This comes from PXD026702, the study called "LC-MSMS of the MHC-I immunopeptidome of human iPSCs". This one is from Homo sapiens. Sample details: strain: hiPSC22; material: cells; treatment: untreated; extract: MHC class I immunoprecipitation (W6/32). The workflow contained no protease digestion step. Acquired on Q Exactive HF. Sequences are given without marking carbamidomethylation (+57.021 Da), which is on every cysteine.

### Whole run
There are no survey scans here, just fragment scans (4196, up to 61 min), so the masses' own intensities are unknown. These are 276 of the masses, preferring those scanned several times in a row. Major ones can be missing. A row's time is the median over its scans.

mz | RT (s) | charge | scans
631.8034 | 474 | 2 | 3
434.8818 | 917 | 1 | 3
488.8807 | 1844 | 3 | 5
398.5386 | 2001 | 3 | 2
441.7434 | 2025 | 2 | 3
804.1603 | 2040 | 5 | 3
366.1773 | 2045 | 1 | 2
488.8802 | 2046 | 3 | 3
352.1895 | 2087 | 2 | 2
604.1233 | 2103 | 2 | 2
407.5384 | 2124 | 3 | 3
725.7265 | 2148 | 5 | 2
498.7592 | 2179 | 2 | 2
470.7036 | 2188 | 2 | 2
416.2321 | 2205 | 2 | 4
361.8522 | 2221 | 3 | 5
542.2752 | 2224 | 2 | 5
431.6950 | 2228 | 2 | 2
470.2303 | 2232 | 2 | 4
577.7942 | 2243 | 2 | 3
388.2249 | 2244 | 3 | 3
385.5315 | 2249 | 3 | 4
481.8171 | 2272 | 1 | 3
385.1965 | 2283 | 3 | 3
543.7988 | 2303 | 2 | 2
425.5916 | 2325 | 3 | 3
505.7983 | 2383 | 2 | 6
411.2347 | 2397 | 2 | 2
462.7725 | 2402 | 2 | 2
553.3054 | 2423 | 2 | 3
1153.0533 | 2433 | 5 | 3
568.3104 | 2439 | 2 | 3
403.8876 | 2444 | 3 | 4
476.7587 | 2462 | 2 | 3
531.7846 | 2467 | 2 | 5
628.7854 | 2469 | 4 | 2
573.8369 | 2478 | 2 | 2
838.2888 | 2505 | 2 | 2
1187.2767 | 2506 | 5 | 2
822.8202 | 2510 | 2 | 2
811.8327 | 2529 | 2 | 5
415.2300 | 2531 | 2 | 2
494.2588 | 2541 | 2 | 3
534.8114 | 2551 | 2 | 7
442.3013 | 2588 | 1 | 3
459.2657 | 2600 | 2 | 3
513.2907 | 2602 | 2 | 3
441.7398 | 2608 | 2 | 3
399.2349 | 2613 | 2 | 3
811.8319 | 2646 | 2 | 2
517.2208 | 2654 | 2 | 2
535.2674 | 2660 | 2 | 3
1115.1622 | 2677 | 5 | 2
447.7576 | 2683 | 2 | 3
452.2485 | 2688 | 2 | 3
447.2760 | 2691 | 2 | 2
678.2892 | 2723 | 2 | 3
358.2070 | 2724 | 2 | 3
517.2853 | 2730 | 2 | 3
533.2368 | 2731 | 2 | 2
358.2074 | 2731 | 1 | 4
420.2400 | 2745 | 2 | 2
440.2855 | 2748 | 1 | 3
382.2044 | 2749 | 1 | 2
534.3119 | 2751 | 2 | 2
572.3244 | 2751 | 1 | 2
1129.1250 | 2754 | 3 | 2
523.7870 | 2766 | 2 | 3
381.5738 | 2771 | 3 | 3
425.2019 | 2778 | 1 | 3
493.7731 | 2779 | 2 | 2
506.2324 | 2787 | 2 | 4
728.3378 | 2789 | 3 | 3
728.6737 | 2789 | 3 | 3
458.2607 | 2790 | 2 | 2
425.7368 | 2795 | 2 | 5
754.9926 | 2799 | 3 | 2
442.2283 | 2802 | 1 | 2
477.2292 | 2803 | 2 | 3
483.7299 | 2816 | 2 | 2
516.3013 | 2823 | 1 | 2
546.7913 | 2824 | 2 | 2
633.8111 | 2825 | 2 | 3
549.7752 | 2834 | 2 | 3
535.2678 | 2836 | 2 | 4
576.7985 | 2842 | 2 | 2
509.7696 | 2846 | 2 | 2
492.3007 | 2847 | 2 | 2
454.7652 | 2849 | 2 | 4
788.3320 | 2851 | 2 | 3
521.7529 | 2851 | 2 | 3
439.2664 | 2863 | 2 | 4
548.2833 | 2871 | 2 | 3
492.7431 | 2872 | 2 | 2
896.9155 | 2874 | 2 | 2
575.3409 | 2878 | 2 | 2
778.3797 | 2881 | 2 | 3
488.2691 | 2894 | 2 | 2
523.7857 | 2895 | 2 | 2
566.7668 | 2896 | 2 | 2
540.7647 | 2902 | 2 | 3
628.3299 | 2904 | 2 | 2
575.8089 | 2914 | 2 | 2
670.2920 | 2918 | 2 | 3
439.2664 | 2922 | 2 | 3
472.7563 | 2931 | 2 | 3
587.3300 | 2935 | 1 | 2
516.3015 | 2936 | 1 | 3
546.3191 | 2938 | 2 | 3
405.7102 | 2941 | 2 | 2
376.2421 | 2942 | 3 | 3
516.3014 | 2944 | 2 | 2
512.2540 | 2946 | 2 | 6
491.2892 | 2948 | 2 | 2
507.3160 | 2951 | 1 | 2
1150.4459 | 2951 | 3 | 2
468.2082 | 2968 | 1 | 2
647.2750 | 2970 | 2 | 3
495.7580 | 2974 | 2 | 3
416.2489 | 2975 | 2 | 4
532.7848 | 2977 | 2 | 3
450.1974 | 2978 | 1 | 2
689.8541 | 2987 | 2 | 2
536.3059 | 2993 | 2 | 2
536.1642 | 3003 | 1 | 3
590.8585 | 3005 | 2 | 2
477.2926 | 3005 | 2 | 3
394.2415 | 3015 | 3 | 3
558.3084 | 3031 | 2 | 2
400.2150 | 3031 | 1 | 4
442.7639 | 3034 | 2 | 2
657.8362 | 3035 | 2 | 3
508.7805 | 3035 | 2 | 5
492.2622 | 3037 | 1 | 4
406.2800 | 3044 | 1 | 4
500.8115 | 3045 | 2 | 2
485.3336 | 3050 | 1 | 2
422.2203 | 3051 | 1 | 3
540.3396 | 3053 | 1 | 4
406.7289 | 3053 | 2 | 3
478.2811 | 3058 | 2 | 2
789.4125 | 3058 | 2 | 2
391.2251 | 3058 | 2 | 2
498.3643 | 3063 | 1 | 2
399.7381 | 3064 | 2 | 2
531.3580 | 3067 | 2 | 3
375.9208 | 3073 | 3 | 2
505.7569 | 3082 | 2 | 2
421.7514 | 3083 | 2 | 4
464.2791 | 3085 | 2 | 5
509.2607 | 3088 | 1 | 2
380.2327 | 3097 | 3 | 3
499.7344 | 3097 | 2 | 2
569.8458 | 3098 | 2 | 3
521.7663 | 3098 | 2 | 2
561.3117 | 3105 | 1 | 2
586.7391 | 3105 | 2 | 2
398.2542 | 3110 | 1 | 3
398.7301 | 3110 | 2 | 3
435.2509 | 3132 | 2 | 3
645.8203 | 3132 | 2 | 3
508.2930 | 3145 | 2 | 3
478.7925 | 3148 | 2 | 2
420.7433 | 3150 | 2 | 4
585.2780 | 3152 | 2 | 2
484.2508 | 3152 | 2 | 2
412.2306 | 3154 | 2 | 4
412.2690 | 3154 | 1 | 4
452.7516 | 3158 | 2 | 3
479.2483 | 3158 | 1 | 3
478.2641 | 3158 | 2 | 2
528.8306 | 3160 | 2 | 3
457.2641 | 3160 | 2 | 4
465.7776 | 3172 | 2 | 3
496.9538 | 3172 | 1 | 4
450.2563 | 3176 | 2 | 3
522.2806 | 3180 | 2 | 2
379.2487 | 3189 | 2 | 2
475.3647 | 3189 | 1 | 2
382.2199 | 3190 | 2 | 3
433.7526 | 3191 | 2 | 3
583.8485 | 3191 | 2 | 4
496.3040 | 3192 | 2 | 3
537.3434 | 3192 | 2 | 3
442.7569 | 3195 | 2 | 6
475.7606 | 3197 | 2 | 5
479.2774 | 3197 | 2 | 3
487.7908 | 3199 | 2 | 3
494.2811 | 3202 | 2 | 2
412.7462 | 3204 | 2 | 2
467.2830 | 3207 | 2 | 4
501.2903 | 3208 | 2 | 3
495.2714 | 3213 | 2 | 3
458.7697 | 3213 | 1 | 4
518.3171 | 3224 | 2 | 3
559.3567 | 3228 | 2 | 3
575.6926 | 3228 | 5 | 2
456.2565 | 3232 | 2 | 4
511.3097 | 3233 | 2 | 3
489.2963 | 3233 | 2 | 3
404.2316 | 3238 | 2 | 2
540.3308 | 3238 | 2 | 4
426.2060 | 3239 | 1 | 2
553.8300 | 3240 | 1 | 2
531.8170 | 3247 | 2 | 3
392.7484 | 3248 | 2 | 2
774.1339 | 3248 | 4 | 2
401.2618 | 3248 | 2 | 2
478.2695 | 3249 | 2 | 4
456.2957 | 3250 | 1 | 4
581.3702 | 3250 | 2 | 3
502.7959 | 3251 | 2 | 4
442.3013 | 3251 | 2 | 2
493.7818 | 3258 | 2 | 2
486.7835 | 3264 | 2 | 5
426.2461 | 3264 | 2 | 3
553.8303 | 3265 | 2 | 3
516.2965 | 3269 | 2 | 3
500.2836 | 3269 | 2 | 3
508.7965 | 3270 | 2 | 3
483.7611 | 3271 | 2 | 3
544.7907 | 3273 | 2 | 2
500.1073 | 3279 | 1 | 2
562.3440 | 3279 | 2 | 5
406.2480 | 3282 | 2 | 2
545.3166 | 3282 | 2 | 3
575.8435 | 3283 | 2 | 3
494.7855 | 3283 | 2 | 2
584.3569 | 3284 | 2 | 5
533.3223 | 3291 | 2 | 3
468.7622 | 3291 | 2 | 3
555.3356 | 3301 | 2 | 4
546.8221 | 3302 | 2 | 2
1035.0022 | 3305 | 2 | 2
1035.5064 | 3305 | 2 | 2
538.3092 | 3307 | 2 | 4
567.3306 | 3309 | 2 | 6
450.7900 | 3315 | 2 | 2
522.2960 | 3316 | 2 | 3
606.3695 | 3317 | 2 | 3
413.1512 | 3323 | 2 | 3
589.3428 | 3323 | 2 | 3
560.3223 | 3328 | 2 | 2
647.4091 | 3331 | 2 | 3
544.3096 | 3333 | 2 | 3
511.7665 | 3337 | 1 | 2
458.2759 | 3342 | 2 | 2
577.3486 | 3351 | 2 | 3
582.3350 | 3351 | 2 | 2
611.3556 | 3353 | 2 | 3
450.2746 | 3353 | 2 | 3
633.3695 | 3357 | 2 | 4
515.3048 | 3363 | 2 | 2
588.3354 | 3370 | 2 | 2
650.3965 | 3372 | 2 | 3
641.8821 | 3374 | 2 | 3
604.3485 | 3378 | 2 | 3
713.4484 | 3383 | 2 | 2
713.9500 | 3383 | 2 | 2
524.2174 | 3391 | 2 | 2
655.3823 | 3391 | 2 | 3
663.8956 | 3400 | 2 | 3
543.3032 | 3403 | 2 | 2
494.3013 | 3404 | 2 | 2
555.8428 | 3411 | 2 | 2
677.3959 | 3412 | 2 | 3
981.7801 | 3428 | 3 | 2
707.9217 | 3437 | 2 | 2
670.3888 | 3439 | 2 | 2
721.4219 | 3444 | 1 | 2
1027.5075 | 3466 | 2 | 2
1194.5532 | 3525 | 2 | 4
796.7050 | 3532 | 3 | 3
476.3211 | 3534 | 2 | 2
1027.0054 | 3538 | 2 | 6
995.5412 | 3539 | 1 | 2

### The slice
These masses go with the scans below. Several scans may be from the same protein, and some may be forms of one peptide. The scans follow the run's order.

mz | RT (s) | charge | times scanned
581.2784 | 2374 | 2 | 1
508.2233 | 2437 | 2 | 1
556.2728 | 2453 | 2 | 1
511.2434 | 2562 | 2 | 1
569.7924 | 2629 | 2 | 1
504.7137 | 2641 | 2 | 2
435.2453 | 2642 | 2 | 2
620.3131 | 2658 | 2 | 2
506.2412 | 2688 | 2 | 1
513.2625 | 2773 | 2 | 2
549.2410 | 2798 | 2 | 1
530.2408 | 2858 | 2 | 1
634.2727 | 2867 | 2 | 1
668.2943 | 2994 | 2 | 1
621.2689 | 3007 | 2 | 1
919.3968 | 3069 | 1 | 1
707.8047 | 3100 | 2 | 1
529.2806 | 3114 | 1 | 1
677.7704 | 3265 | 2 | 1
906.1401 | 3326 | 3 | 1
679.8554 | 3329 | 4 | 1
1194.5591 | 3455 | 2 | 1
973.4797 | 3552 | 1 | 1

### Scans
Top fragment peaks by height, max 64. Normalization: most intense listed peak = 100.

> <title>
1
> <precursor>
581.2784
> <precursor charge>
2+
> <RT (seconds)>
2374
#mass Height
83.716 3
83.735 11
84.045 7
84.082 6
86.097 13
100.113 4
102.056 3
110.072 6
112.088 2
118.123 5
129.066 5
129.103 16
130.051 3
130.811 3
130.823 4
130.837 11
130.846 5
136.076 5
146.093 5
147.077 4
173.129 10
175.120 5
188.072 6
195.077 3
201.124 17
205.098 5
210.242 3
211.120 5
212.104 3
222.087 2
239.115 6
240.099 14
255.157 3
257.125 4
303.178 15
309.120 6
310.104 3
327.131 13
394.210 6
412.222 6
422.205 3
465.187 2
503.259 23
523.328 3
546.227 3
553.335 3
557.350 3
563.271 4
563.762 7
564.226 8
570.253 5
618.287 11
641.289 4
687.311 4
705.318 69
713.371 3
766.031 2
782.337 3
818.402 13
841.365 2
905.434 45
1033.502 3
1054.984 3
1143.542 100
Best candidate: QQSISDAEQR 99%
Peak labels: immonium E-H2O 84.045; immonium L/I 86.097; immonium E 102.056; immonium R-NH3 112.088; internal-SI-CO 173.129; y1 175.120; internal-SI 201.124; b2-H2O 239.115; b2-NH3 240.099; b2 257.125; y2 303.178; b3-NH3 327.131; y4 503.259; y5 618.287; b6-H2O 641.289; y6-H2O 687.311; y6 705.318; y7 818.402; b8-H2O 841.365; y8 905.434; y9 1033.502

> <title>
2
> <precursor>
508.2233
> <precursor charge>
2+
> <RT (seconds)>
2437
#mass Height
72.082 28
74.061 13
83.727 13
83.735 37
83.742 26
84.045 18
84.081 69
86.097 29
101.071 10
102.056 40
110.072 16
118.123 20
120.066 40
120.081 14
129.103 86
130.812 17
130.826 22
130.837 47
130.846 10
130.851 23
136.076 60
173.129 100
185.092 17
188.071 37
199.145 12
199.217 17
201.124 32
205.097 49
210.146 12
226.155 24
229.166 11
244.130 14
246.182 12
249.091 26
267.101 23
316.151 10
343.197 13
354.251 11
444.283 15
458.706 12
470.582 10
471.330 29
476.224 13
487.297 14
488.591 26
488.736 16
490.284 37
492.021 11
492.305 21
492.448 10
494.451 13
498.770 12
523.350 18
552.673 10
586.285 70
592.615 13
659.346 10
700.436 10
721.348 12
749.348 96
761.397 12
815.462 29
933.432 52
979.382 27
Best candidate: KDVDGAYM[Oxidation]T 99%
Peak labels: immonium V 72.082; immonium T 74.061; immonium K-NH3 84.081; y1-H2O 102.056; y1 120.066; immonium Y 136.076; b2 244.130; y2-H2O 249.091; y2 267.101; b3 343.197; precursor-CH4SO++ 476.224; b6 586.285; a7 721.348; b7 749.348

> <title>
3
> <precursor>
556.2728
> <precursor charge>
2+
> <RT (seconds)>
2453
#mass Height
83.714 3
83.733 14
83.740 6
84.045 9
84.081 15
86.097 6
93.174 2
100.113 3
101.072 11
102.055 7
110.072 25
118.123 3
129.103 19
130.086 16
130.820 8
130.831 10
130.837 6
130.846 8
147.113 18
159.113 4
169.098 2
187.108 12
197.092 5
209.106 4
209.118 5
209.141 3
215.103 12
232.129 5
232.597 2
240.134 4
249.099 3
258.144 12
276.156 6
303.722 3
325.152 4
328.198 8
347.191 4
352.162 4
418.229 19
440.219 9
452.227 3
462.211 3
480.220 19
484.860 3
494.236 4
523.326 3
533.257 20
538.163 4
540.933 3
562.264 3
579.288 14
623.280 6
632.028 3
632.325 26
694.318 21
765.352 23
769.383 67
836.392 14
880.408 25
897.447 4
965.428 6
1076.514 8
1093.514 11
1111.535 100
Best candidate: VENHVADQLS 98%
Peak labels: immonium E-H2O 84.045; immonium L/I 86.097; immonium Q 101.072; immonium E 102.055; immonium H 110.072; b3-H2O 325.152; y3 347.191; a4 452.227; b4 480.220; y5 533.257; b5-NH3 562.264; b5 579.288; y6 632.325; b7 765.352; y7 769.383; precursor 1111.535

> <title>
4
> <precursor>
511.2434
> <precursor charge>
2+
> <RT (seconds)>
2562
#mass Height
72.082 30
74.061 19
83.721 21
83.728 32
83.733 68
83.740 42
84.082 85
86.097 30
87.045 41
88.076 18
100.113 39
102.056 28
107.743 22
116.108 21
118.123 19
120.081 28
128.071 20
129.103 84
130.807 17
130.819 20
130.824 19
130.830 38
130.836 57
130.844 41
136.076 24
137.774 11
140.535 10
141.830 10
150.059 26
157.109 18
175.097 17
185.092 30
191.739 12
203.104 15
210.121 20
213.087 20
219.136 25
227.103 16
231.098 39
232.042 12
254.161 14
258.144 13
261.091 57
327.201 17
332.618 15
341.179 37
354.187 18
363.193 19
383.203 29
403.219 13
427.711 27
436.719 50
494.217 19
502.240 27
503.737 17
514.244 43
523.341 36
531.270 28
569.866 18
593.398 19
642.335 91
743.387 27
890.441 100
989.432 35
Best candidate: RPEMKTEM 99%
Peak labels: immonium T 74.061; immonium K-NH3 84.082; immonium E 102.056; y1 150.059; b2 254.161; y2-H2O 261.091; b6-H2O++ 363.193; b3 383.203; b7-H2O++ 427.711; b7++ 436.719; precursor-H2O++ 502.240; b4 514.244; b5 642.335; b6 743.387

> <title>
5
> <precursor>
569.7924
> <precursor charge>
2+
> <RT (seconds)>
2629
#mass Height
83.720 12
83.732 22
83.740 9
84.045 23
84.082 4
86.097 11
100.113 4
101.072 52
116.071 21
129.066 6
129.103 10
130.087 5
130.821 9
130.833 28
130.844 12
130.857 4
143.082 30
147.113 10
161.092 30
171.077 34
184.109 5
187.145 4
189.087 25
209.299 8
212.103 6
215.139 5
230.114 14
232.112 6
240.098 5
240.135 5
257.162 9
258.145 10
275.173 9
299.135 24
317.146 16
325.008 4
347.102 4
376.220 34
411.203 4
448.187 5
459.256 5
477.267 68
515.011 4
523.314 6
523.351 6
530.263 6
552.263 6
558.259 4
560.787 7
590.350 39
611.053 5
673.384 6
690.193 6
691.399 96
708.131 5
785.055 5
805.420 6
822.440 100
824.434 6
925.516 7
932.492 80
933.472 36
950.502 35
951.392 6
Best candidate: STQMTITTQK 99%
Peak labels: immonium Q-NH3 84.045; immonium K-NH3 84.082; immonium L/I 86.097; immonium Q 101.072; y1-H2O 129.103; y1-NH3 130.087; y1 147.113; a2 161.092; b2-H2O 171.077; internal-TI-CO 187.145; b2 189.087; internal-TQ-H2O 212.103; internal-TI 215.139; internal-TQ 230.114; y2-H2O 257.162; y2-NH3 258.145; y2 275.173; b3-H2O 299.135; b3 317.146; y3 376.220; b4 448.187; y4-H2O 459.256; y4 477.267; precursor-H2O++ 560.787; y5 590.350; y6-H2O 673.384; y6 691.399; y7-NH3 805.420; y7 822.440; y8-H2O 932.492; y8-NH3 933.472; y8 950.502

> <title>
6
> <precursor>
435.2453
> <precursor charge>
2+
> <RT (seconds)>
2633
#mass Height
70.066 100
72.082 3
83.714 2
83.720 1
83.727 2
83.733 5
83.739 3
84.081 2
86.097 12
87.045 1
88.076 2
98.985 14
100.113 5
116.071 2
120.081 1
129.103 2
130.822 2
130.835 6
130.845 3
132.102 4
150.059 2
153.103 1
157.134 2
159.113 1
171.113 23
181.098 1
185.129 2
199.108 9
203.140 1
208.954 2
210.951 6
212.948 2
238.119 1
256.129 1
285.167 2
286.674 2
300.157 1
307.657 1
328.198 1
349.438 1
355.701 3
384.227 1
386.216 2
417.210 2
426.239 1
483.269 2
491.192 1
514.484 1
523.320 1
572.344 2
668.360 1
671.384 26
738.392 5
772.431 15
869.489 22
Best candidate: PTGARPSAL 99%
Peak labels: immonium P 70.066; immonium L/I 86.097; y1 132.102; a2 171.113; b2-H2O 181.098; y2-H2O 185.129; b2 199.108; y2 203.140; b3-H2O 238.119; b3 256.129; internal-GAR 285.167; internal-TGAR 386.216; precursor-H2O++ 426.239; b5 483.269; y7 671.384; b8 738.392; y8 772.431; precursor 869.489

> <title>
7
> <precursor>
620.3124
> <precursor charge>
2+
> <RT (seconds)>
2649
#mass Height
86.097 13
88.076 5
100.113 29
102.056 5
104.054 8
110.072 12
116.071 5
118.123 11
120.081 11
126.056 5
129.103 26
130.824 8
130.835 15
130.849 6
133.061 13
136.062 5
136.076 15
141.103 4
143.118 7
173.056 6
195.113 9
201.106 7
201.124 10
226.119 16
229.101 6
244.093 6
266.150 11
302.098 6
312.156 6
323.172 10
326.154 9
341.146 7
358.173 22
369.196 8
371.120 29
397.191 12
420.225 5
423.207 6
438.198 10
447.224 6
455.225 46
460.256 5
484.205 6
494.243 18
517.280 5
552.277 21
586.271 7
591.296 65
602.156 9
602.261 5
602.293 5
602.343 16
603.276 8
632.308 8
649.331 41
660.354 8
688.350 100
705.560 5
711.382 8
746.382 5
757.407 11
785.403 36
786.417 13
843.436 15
Best candidate: MPPAPPPPPPQN 99%
Peak labels: immonium M 104.054; y1 133.061; internal-PP 195.113; a2 201.106; internal-PQ 226.119; b2 229.101; y2-NH3 244.093; internal-PPA 266.150; internal-PPQ 323.172; b3 326.154; y3-NH3 341.146; y3 358.173; a4 369.196; b4 397.191; internal-PPPQ 420.225; y4-NH3 438.198; y4 455.225; internal-PPAPP 460.256; b5 494.243; internal-PPPPQ 517.280; y5 552.277; b6 591.296; y6-NH3 632.308; y6 649.331; a7 660.354; b7 688.350; y7 746.382; a8 757.407; b8 785.403; y8 843.436

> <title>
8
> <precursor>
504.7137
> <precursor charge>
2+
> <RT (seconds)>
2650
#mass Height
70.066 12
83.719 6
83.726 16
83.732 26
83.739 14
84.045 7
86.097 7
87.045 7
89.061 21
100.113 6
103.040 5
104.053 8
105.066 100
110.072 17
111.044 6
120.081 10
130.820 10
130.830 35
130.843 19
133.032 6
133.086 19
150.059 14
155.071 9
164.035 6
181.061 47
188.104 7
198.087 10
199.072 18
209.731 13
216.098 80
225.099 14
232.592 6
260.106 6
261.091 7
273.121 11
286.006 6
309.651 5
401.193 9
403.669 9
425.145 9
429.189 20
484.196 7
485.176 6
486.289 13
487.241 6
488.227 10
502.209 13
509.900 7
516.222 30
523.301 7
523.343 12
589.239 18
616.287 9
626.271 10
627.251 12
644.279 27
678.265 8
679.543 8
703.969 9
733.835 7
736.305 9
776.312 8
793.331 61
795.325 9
Best candidate: SQGFSHSQM 99%
Peak labels: immonium Q-NH3 84.045; immonium M 104.053; immonium H 110.072; immonium F 120.081; y1 150.059; a2 188.104; b2-H2O 198.087; b2-NH3 199.072; b2 216.098; y2-H2O 260.106; y2-NH3 261.091; b3 273.121; internal-GFSH 429.189; y4-H2O 484.196; y4 502.209; y5 589.239; a6 616.287; b6-H2O 626.271; b6-NH3 627.251; b6 644.279; y6 736.305; y7 793.331

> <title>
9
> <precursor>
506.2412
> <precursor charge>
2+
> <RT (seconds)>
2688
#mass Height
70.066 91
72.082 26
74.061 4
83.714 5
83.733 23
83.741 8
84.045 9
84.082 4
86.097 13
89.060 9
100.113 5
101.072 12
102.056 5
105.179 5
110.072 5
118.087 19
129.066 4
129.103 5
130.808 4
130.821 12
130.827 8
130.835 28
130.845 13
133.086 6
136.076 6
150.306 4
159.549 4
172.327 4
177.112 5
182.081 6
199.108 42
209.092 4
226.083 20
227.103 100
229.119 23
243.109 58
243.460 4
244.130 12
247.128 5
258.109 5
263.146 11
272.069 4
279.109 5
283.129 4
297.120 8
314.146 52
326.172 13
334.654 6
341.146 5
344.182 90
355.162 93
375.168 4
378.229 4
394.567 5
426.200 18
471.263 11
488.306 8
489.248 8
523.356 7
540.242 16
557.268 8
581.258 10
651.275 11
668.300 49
Best candidate: NQAPEQPEV 99%
Peak labels: immonium P 70.066; immonium V 72.082; immonium E-H2O 84.045; immonium Q 101.072; immonium E 102.056; y1 118.087; internal-PE-CO 199.108; internal-PE-H2O 209.092; b2-NH3 226.083; internal-PE 227.103; y2-H2O 229.119; b2 243.109; y2 247.128; internal-EQ 258.109; b3-NH3 297.120; b3 314.146; y3-H2O 326.172; y3 344.182; internal-PEQ 355.162; internal-QAPE 426.200; b5 540.242; internal-PEQPE 581.258; b6-NH3 651.275; b6 668.300

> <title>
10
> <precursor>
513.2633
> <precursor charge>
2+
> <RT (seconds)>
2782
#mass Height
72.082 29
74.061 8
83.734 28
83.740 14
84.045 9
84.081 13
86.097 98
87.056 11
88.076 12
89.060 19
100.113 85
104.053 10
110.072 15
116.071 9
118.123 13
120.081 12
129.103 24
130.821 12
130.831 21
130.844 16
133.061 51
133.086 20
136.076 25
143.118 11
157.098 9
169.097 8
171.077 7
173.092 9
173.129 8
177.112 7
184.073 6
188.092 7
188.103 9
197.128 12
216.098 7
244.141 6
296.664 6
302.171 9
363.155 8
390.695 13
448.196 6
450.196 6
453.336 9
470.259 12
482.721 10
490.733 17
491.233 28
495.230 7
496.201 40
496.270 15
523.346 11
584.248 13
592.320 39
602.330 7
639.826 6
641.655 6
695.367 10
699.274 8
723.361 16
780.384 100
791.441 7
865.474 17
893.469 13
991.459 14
Best candidate: RSPPPGMGLN 99%
Peak labels: immonium L/I 86.097; immonium N 87.056; immonium M 104.053; y1 133.061; b2 244.141; b6++ 296.664; b8++ 390.695; y5 491.233; b6 592.320; a7 695.367; b7 723.361; b8 780.384; a9 865.474; b9 893.469

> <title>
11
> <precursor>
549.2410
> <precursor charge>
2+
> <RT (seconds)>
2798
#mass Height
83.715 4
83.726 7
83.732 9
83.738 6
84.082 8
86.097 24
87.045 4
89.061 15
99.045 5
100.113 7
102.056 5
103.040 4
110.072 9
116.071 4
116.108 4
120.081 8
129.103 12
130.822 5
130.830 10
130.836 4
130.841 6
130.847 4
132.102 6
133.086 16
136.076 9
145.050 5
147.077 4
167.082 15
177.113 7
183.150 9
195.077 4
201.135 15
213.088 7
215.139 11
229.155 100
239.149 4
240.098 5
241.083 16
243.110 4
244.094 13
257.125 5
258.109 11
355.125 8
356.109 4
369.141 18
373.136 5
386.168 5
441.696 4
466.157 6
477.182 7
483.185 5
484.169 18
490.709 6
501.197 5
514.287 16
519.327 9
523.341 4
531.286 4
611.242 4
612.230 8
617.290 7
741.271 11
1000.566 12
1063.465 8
Best candidate: TEDHEEAGPL 99%
Peak labels: immonium L/I 86.097; immonium E 102.056; immonium H 110.072; y1 132.102; b2-H2O 213.088; y2 229.155; internal-EAG-H2O 240.098; internal-EAG 258.109; b4 483.185; b5 612.230; b6 741.271

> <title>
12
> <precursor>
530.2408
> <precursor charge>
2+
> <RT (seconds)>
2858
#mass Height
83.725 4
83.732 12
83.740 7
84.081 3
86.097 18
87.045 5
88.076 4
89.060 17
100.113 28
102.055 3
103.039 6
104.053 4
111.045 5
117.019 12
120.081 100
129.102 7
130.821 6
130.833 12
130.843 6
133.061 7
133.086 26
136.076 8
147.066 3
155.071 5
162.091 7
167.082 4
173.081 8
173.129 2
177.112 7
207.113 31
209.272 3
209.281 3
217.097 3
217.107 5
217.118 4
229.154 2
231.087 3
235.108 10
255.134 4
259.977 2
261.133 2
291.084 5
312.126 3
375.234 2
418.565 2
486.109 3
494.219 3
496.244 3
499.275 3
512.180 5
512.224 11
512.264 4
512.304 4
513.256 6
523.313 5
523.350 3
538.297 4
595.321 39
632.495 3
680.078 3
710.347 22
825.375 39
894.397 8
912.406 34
Best candidate: FSDDGYRTV 99%
Peak labels: immonium F 120.081; immonium Y 136.076; a2 207.113; b2-H2O 217.097; b2 235.108; y3 375.234; y4 538.297; y5 595.321; y6 710.347; y7 825.375; y8-H2O 894.397; y8 912.406

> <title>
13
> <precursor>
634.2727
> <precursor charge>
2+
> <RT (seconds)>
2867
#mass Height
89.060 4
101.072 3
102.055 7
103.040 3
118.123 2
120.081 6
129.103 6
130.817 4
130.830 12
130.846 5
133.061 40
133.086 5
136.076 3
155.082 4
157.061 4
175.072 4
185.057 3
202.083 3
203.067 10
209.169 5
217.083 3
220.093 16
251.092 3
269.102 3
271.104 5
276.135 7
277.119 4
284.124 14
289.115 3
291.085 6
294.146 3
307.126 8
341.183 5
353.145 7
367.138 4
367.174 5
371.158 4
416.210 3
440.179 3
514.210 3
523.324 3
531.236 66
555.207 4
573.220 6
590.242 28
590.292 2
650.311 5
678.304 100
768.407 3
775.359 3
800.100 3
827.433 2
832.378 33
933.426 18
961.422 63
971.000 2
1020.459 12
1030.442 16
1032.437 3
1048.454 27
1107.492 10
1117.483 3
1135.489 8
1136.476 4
Best candidate: RQMDFPGESSN 99%
Peak labels: immonium Q 101.072; immonium E 102.055; immonium F 120.081; y1 133.061; internal-PG 155.082; internal-SS-H2O 157.061; internal-SS 175.072; y2-H2O 202.083; y2-NH3 203.067; internal-ES 217.083; y2 220.093; internal-PGE 284.124; y3-H2O 289.115; y3 307.126; internal-PGES 371.158; b3 416.210; b4-NH3 514.210; b4 531.236; y6-NH3 573.220; y6 590.242; a5 650.311; b5 678.304; b6 775.359; b7 832.378; a8 933.426; b8 961.422; a9 1020.459; b9-H2O 1030.442; b9 1048.454; a10 1107.492; b10-H2O 1117.483; b10 1135.489

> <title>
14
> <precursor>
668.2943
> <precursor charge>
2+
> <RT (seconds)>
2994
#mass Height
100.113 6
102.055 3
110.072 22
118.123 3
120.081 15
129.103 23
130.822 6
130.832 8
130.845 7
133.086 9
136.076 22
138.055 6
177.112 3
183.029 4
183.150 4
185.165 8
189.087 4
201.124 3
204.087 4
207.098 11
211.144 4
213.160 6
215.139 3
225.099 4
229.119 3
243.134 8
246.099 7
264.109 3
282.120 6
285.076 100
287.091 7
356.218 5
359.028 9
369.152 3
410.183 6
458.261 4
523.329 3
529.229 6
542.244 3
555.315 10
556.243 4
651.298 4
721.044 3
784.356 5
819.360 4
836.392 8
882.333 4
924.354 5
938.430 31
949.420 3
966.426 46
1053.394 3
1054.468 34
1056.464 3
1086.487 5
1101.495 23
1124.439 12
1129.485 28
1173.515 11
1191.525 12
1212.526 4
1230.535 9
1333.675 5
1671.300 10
Best candidate: GSHSMRYFYTS 99%
Peak labels: immonium H 110.072; immonium F 120.081; immonium Y 136.076; y2-H2O 189.087; y2 207.098; b3-H2O 264.109; b3 282.120; b4 369.152; b7++ 410.183; b9-H2O++ 556.243; b7 819.360; y6 836.392; a8 938.430; y7-H2O 949.420; b8 966.426; y8 1054.468; a9 1101.495; b9 1129.485; y9-H2O 1173.515; y9 1191.525; b10-H2O 1212.526; b10 1230.535

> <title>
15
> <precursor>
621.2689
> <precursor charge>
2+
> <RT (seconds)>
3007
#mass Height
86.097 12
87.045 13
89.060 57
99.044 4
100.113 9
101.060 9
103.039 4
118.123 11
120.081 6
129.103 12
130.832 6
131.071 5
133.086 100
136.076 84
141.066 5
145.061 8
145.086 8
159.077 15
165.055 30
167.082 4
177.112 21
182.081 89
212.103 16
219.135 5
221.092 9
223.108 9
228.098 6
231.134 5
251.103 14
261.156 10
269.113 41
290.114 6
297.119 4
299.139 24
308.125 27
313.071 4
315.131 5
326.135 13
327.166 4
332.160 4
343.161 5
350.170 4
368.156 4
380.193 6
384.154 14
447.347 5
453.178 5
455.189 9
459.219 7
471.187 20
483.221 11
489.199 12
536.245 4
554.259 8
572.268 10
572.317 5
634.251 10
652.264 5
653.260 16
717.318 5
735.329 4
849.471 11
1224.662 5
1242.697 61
Best candidate: ASASSSVYYGSY 99%
Peak labels: immonium Y 136.076; b2-H2O 141.066; internal-GS 145.061; b2 159.077; y1 182.081; b3-H2O 212.103; internal-YG 221.092; y2-H2O 251.103; y2 269.113; b4-H2O 299.139; y3-H2O 308.125; y3 326.135; internal-SVY-H2O 332.160; internal-SVY 350.170; internal-YYG 384.154; y4-H2O 471.187; internal-VYYG 483.221; y4 489.199; b7-H2O 572.268; y5-H2O 634.251; y5 652.264; b8-H2O 735.329

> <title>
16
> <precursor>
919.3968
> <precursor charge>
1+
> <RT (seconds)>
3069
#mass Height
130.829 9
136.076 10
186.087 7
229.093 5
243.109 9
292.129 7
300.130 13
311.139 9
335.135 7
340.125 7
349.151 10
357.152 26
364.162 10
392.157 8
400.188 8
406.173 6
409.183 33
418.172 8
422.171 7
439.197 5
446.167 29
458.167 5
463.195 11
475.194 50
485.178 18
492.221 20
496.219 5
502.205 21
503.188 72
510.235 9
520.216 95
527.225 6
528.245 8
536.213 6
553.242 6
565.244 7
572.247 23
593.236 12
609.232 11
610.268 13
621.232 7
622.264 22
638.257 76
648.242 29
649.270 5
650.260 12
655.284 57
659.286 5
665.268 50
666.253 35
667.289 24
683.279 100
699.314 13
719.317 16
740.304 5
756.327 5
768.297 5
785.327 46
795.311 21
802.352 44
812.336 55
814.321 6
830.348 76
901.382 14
Best candidate: YGGGGQYFA 99%
Peak labels: immonium Y 136.076; internal-GQ 186.087; internal-GGGG 229.093; internal-GGQ 243.109; internal-QY 292.129; internal-GGGQ 300.130; internal-YF 311.139; b4 335.135; internal-GQY 349.151; a5 364.162; b5 392.157; y3 400.188; internal-GGQY 406.173; internal-QYF 439.197; a6 492.221; internal-GQYF 496.219; b6-H2O 502.205; b6-NH3 503.188; y4-H2O 510.235; b6 520.216; y4 528.245; a7 655.284; b7-H2O 665.268; b7-NH3 666.253; b7 683.279; y7 699.314; y8 756.327; a8 802.352; b8-H2O 812.336; b8 830.348; precursor-H2O 901.382

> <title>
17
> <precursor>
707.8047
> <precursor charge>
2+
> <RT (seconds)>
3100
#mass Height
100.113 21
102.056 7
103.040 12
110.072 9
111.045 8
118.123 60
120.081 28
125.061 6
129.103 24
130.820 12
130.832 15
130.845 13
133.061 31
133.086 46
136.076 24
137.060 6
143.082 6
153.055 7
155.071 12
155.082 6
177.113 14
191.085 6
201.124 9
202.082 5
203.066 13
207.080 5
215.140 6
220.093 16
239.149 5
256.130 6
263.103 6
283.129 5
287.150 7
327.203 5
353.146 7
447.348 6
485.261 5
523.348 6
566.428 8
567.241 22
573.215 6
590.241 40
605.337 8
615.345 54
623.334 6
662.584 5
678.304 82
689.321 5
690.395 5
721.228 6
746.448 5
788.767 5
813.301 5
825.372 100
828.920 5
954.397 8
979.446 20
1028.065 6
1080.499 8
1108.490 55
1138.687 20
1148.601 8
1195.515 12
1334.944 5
Against scan 13, the neutral mass is about 147.06 Da heavier. Shared peaks include scan 13's y1, y2 and y6. Moved by the same mass: scan 13's b4 to 678.304 (b5 here), b5 to 825.372 (b6 here), b7 to 979.446 (b8 here), b8 to 1108.490 (b9 here), b9 to 1195.515 (b10 here).
Best candidate: FRQMDFPGESSN 99%
Peak labels: immonium E 102.056; immonium F 120.081; y1 133.061; internal-PG 155.082; y2-H2O 202.082; y2-NH3 203.066; y2 220.093; internal-DF 263.103; b2-NH3 287.150; y6-NH3 573.215; y6 590.241; b5 678.304; b6 825.372; b8 979.446; a9 1080.499; b9 1108.490; b10 1195.515

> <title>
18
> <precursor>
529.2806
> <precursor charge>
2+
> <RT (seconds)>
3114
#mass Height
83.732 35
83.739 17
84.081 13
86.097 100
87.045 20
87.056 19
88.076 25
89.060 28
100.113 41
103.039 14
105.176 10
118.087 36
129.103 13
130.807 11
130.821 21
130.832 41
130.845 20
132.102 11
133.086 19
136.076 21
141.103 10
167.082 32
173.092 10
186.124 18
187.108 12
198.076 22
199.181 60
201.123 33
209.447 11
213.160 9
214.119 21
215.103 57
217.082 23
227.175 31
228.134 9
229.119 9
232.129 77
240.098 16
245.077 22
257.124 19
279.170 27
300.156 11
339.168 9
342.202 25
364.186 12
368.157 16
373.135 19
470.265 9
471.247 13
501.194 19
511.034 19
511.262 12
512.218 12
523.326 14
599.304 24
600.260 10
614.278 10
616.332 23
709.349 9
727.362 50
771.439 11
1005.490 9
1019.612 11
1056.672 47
Best candidate: LLDEQQVNV 99%
Peak labels: immonium L/I 86.097; immonium N 87.056; y1 118.087; a2 199.181; y2-H2O 214.119; y2-NH3 215.103; b2 227.175; y2 232.129; b3 342.202; internal-DEQ 373.135; b4 471.247; internal-DEQQ 501.194; b5 599.304; b6-H2O 709.349; b6 727.362

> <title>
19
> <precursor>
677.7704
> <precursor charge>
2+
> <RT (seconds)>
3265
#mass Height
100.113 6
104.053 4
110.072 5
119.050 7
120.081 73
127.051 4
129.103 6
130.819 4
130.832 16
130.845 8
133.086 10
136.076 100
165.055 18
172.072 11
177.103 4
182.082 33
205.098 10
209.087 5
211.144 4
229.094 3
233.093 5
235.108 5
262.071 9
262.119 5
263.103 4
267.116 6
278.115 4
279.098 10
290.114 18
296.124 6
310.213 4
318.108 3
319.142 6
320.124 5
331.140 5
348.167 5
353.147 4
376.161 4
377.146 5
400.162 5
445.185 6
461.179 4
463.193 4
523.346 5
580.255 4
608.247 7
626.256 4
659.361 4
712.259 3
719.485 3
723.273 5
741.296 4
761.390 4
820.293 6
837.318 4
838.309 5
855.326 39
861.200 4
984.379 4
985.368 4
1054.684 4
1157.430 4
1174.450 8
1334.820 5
Best candidate: FGGGGSYNDFGNY 99%
Peak labels: immonium F 120.081; immonium Y 136.076; internal-GN 172.072; a2 177.103; y1 182.082; b2 205.098; internal-GGGG 229.094; internal-DF-CO 235.108; b3 262.119; internal-DF 263.103; y2-H2O 278.115; y2-NH3 279.098; y2 296.124; b4 319.142; internal-DFG 320.124; a5 348.167; y3 353.147; b5 376.161; internal-NDF 377.146; b6-H2O 445.185; b6 463.193; b7-H2O 608.247; b7 626.256; y6-NH3 712.259; b8-NH3 723.273; b9-H2O 837.318; b9-NH3 838.309; b9 855.326; b10-H2O 984.379; b10-NH3 985.368

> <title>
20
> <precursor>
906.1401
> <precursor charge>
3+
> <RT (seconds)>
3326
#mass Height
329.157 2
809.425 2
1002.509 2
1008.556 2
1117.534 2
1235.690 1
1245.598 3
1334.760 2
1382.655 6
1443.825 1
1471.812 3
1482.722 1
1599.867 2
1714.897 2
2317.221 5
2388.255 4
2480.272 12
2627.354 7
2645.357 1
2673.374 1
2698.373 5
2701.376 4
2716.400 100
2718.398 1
Best candidate: GRDPQALAKAVQVHQDTLRTMYFA 90%
Peak labels: b3 329.157; b8 809.425; y8 1002.509; b10 1008.556; y9 1117.534; b12 1235.690; y10 1245.598; b13 1334.760; y11 1382.655; a14 1443.825; b14 1471.812; b15 1599.867; b16 1714.897; b21 2317.221; y21 2388.255; b22 2480.272; b23 2627.354; precursor 2716.400

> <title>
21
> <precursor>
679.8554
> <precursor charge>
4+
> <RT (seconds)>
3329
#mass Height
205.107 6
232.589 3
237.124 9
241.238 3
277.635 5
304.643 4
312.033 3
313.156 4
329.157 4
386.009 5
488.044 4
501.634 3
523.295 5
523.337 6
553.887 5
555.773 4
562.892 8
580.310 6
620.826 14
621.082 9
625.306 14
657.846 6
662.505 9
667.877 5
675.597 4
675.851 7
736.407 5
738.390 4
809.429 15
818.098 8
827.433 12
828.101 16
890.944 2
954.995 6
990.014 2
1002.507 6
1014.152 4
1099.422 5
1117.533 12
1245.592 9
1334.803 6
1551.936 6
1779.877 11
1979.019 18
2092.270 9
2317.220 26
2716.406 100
The same neutral mass as scan 20, at another charge and at about the same time. Recurring here: scan 20's b3, b8, b21, y8, y9 and y10.
Best candidate: GRDPQALAKAVQVHQDTLRTMYFA 99%
Peak labels: y2 237.124; b5++ 277.635; b6-NH3++ 304.643; b6++ 313.156; b3 329.157; b6 625.306; b13++ 667.877; precursor-NH3++++ 675.597; precursor-NH3++++ isotope 675.851; b14++ 736.407; b7 738.390; b8 809.429; b22+++ 827.433; y17++ 990.014; y8 1002.507; y9 1117.533; y10 1245.592; y15 1779.877; y17 1979.019; b21 2317.220; precursor 2716.406

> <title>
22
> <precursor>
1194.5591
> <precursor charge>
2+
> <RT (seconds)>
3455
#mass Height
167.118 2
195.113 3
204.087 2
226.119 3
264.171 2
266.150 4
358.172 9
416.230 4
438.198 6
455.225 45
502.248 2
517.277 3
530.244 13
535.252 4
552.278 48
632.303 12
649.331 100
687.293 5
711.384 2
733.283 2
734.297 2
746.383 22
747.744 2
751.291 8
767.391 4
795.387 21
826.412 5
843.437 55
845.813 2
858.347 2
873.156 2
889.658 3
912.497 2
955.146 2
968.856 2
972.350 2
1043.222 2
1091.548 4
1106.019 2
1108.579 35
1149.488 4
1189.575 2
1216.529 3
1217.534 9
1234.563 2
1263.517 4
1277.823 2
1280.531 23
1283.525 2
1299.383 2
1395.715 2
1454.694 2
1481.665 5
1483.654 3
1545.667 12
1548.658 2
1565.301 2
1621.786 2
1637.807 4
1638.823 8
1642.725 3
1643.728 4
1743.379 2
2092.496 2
Relative to scan 7, this peptide measures about 1148.49 Da heavier. Recurring here: scan 7's y3, y4, y5, y6, y7 and y8. Moved by the same mass: scan 7's b4 to 1545.667 (b16 here), b5 to 1642.725 (b17 here).
Best candidate: MGMGVAGM[Oxidation]PPFGMPPAPPPPPPQN 65% / MGM[Oxidation]GVAGMPPFGMPPAPPPPPPQN 20%
These differ only in where the modification sits.
Peak labels (top candidate): internal-PP-CO 167.118; internal-PP 195.113; internal-PQ 226.119; internal-PPA 266.150; y3 358.172; y4-NH3 438.198; y4 455.225; internal-PPPPQ 517.277; internal-PPFGM 530.244; y5-NH3 535.252; y5 552.278; y6-NH3 632.303; y6 649.331; b8-CH4SO 687.293; b8-H2O 733.283; y7 746.383; b8 751.291; y8-NH3 826.412; y8 843.437; y11-NH3 1091.548; y11 1108.579; b12 1149.488; b13-CH4SO 1216.529; b13 1280.531; b16-CH4SO 1481.665; b16 1545.667; y16 1637.807; y16 isotope 1638.823; b17 1642.725; b17 isotope 1643.728

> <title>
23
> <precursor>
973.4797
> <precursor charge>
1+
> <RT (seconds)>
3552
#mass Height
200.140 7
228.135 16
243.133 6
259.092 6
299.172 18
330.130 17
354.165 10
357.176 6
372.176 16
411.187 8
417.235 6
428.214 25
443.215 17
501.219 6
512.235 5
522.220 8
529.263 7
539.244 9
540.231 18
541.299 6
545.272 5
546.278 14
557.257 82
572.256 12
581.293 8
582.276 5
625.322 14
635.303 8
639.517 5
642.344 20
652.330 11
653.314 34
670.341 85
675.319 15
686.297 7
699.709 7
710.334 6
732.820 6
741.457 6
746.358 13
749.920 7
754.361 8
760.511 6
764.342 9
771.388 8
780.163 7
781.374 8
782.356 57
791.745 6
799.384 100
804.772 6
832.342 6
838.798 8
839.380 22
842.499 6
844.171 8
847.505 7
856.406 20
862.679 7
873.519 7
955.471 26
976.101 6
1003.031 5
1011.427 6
Best candidate: NLAEELEGV 99%
Peak labels: a2 200.140; b2 228.135; internal-EL 243.133; internal-EE 259.092; b3 299.172; internal-AEE 330.130; internal-EEL-H2O 354.165; internal-EEL 372.176; b4-NH3 411.187; y4 417.235; b4 428.214; internal-LAEE 443.215; internal-EELE 501.219; a5 529.263; b5-H2O 539.244; b5-NH3 540.231; y5 546.278; b5 557.257; a6 642.344; b6-H2O 652.330; b6-NH3 653.314; b6 670.341; y6 675.319; y7 746.358; a7 771.388; b7-H2O 781.374; b7-NH3 782.356; b7 799.384; b8-NH3 839.380; b8 856.406; precursor-H2O 955.471

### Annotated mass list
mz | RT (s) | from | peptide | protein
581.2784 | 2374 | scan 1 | QQSISDAEQR | KRT1 (or a close relative), a contaminant
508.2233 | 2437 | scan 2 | KDVDGAYM[Oxidation]T | KRT1 (or a close relative), a contaminant
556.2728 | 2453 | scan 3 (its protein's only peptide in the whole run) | VENHVADQLS | INTS6 (rests on one peptide)
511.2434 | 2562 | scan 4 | RPEMKTEM | HNRNPUL1
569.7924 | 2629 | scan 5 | STQMTITTQK | MUC16
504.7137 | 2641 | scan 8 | SQGFSHSQM | MUC16
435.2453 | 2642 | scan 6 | PTGARPSAL | WDR46
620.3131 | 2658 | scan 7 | MPPAPPPPPPQN | SF1
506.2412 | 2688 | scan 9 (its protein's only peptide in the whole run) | NQAPEQPEV | NRK (rests on one peptide)
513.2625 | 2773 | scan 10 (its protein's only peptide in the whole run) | RSPPPGMGLN | SFPQ (rests on one peptide)
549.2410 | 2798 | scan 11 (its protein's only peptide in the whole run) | TEDHEEAGPL | TMEM59 (rests on one peptide)
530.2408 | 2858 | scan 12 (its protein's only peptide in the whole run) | FSDDGYRTV | FZD7 (rests on one peptide)
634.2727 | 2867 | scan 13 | RQMDFPGESSN | ZNF638
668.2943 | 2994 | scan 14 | GSHSMRYFYTS | HLA-B
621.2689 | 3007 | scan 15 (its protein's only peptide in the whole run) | ASASSSVYYGSY | NKAP (rests on one peptide)
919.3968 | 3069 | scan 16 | YGGGGQYFA | HNRNPA1 (or a close relative)
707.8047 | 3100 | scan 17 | FRQMDFPGESSN | ZNF638
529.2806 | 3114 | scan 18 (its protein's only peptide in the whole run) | LLDEQQVNV | ID1 (rests on one peptide)
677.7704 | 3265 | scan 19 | FGGGGSYNDFGNY | HNRNPA1 (or a close relative)
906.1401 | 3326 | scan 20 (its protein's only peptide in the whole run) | GRDPQALAKAVQVHQDTLRTMYFA | AGO1 (rests on one peptide)
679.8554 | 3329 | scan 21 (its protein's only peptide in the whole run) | GRDPQALAKAVQVHQDTLRTMYFA | AGO1 (rests on one peptide)
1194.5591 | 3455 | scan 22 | MGMGVAGM[Oxidation]PPFGMPPAPPPPPPQN (site uncertain) | SF1
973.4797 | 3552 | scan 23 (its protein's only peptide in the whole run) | NLAEELEGV | NES (rests on one peptide)

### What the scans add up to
- Scans 1 and 2: 2 peptides of Keratin, type II cytoskeletal 1 (KRT1, P04264), a common contaminant. These scans cover residues 289-297 and 423-432 of its 644 residues.
- Scans 5 and 8: 2 peptides of Mucin-16 (MUC16, Q8WXI7). These scans cover residues 7938-7946 and 9951-9960 of its 14507 residues.
- Scans 7 and 22: 2 peptides of Splicing factor 1 (SF1, Q15637). These scans cover residues 616-639 of its 639 residues.
- Scans 13 and 17: 2 peptides of Zinc finger protein 638 (ZNF638, Q14966). These scans cover residues 269-280 of its 1978 residues.
- Scans 16 and 19: 2 peptides of Heterogeneous nuclear ribonucleoprotein A1 (HNRNPA1, P09651). These scans cover residues 306-318 and 341-349 of its 372 residues. Each could also come from a close relative.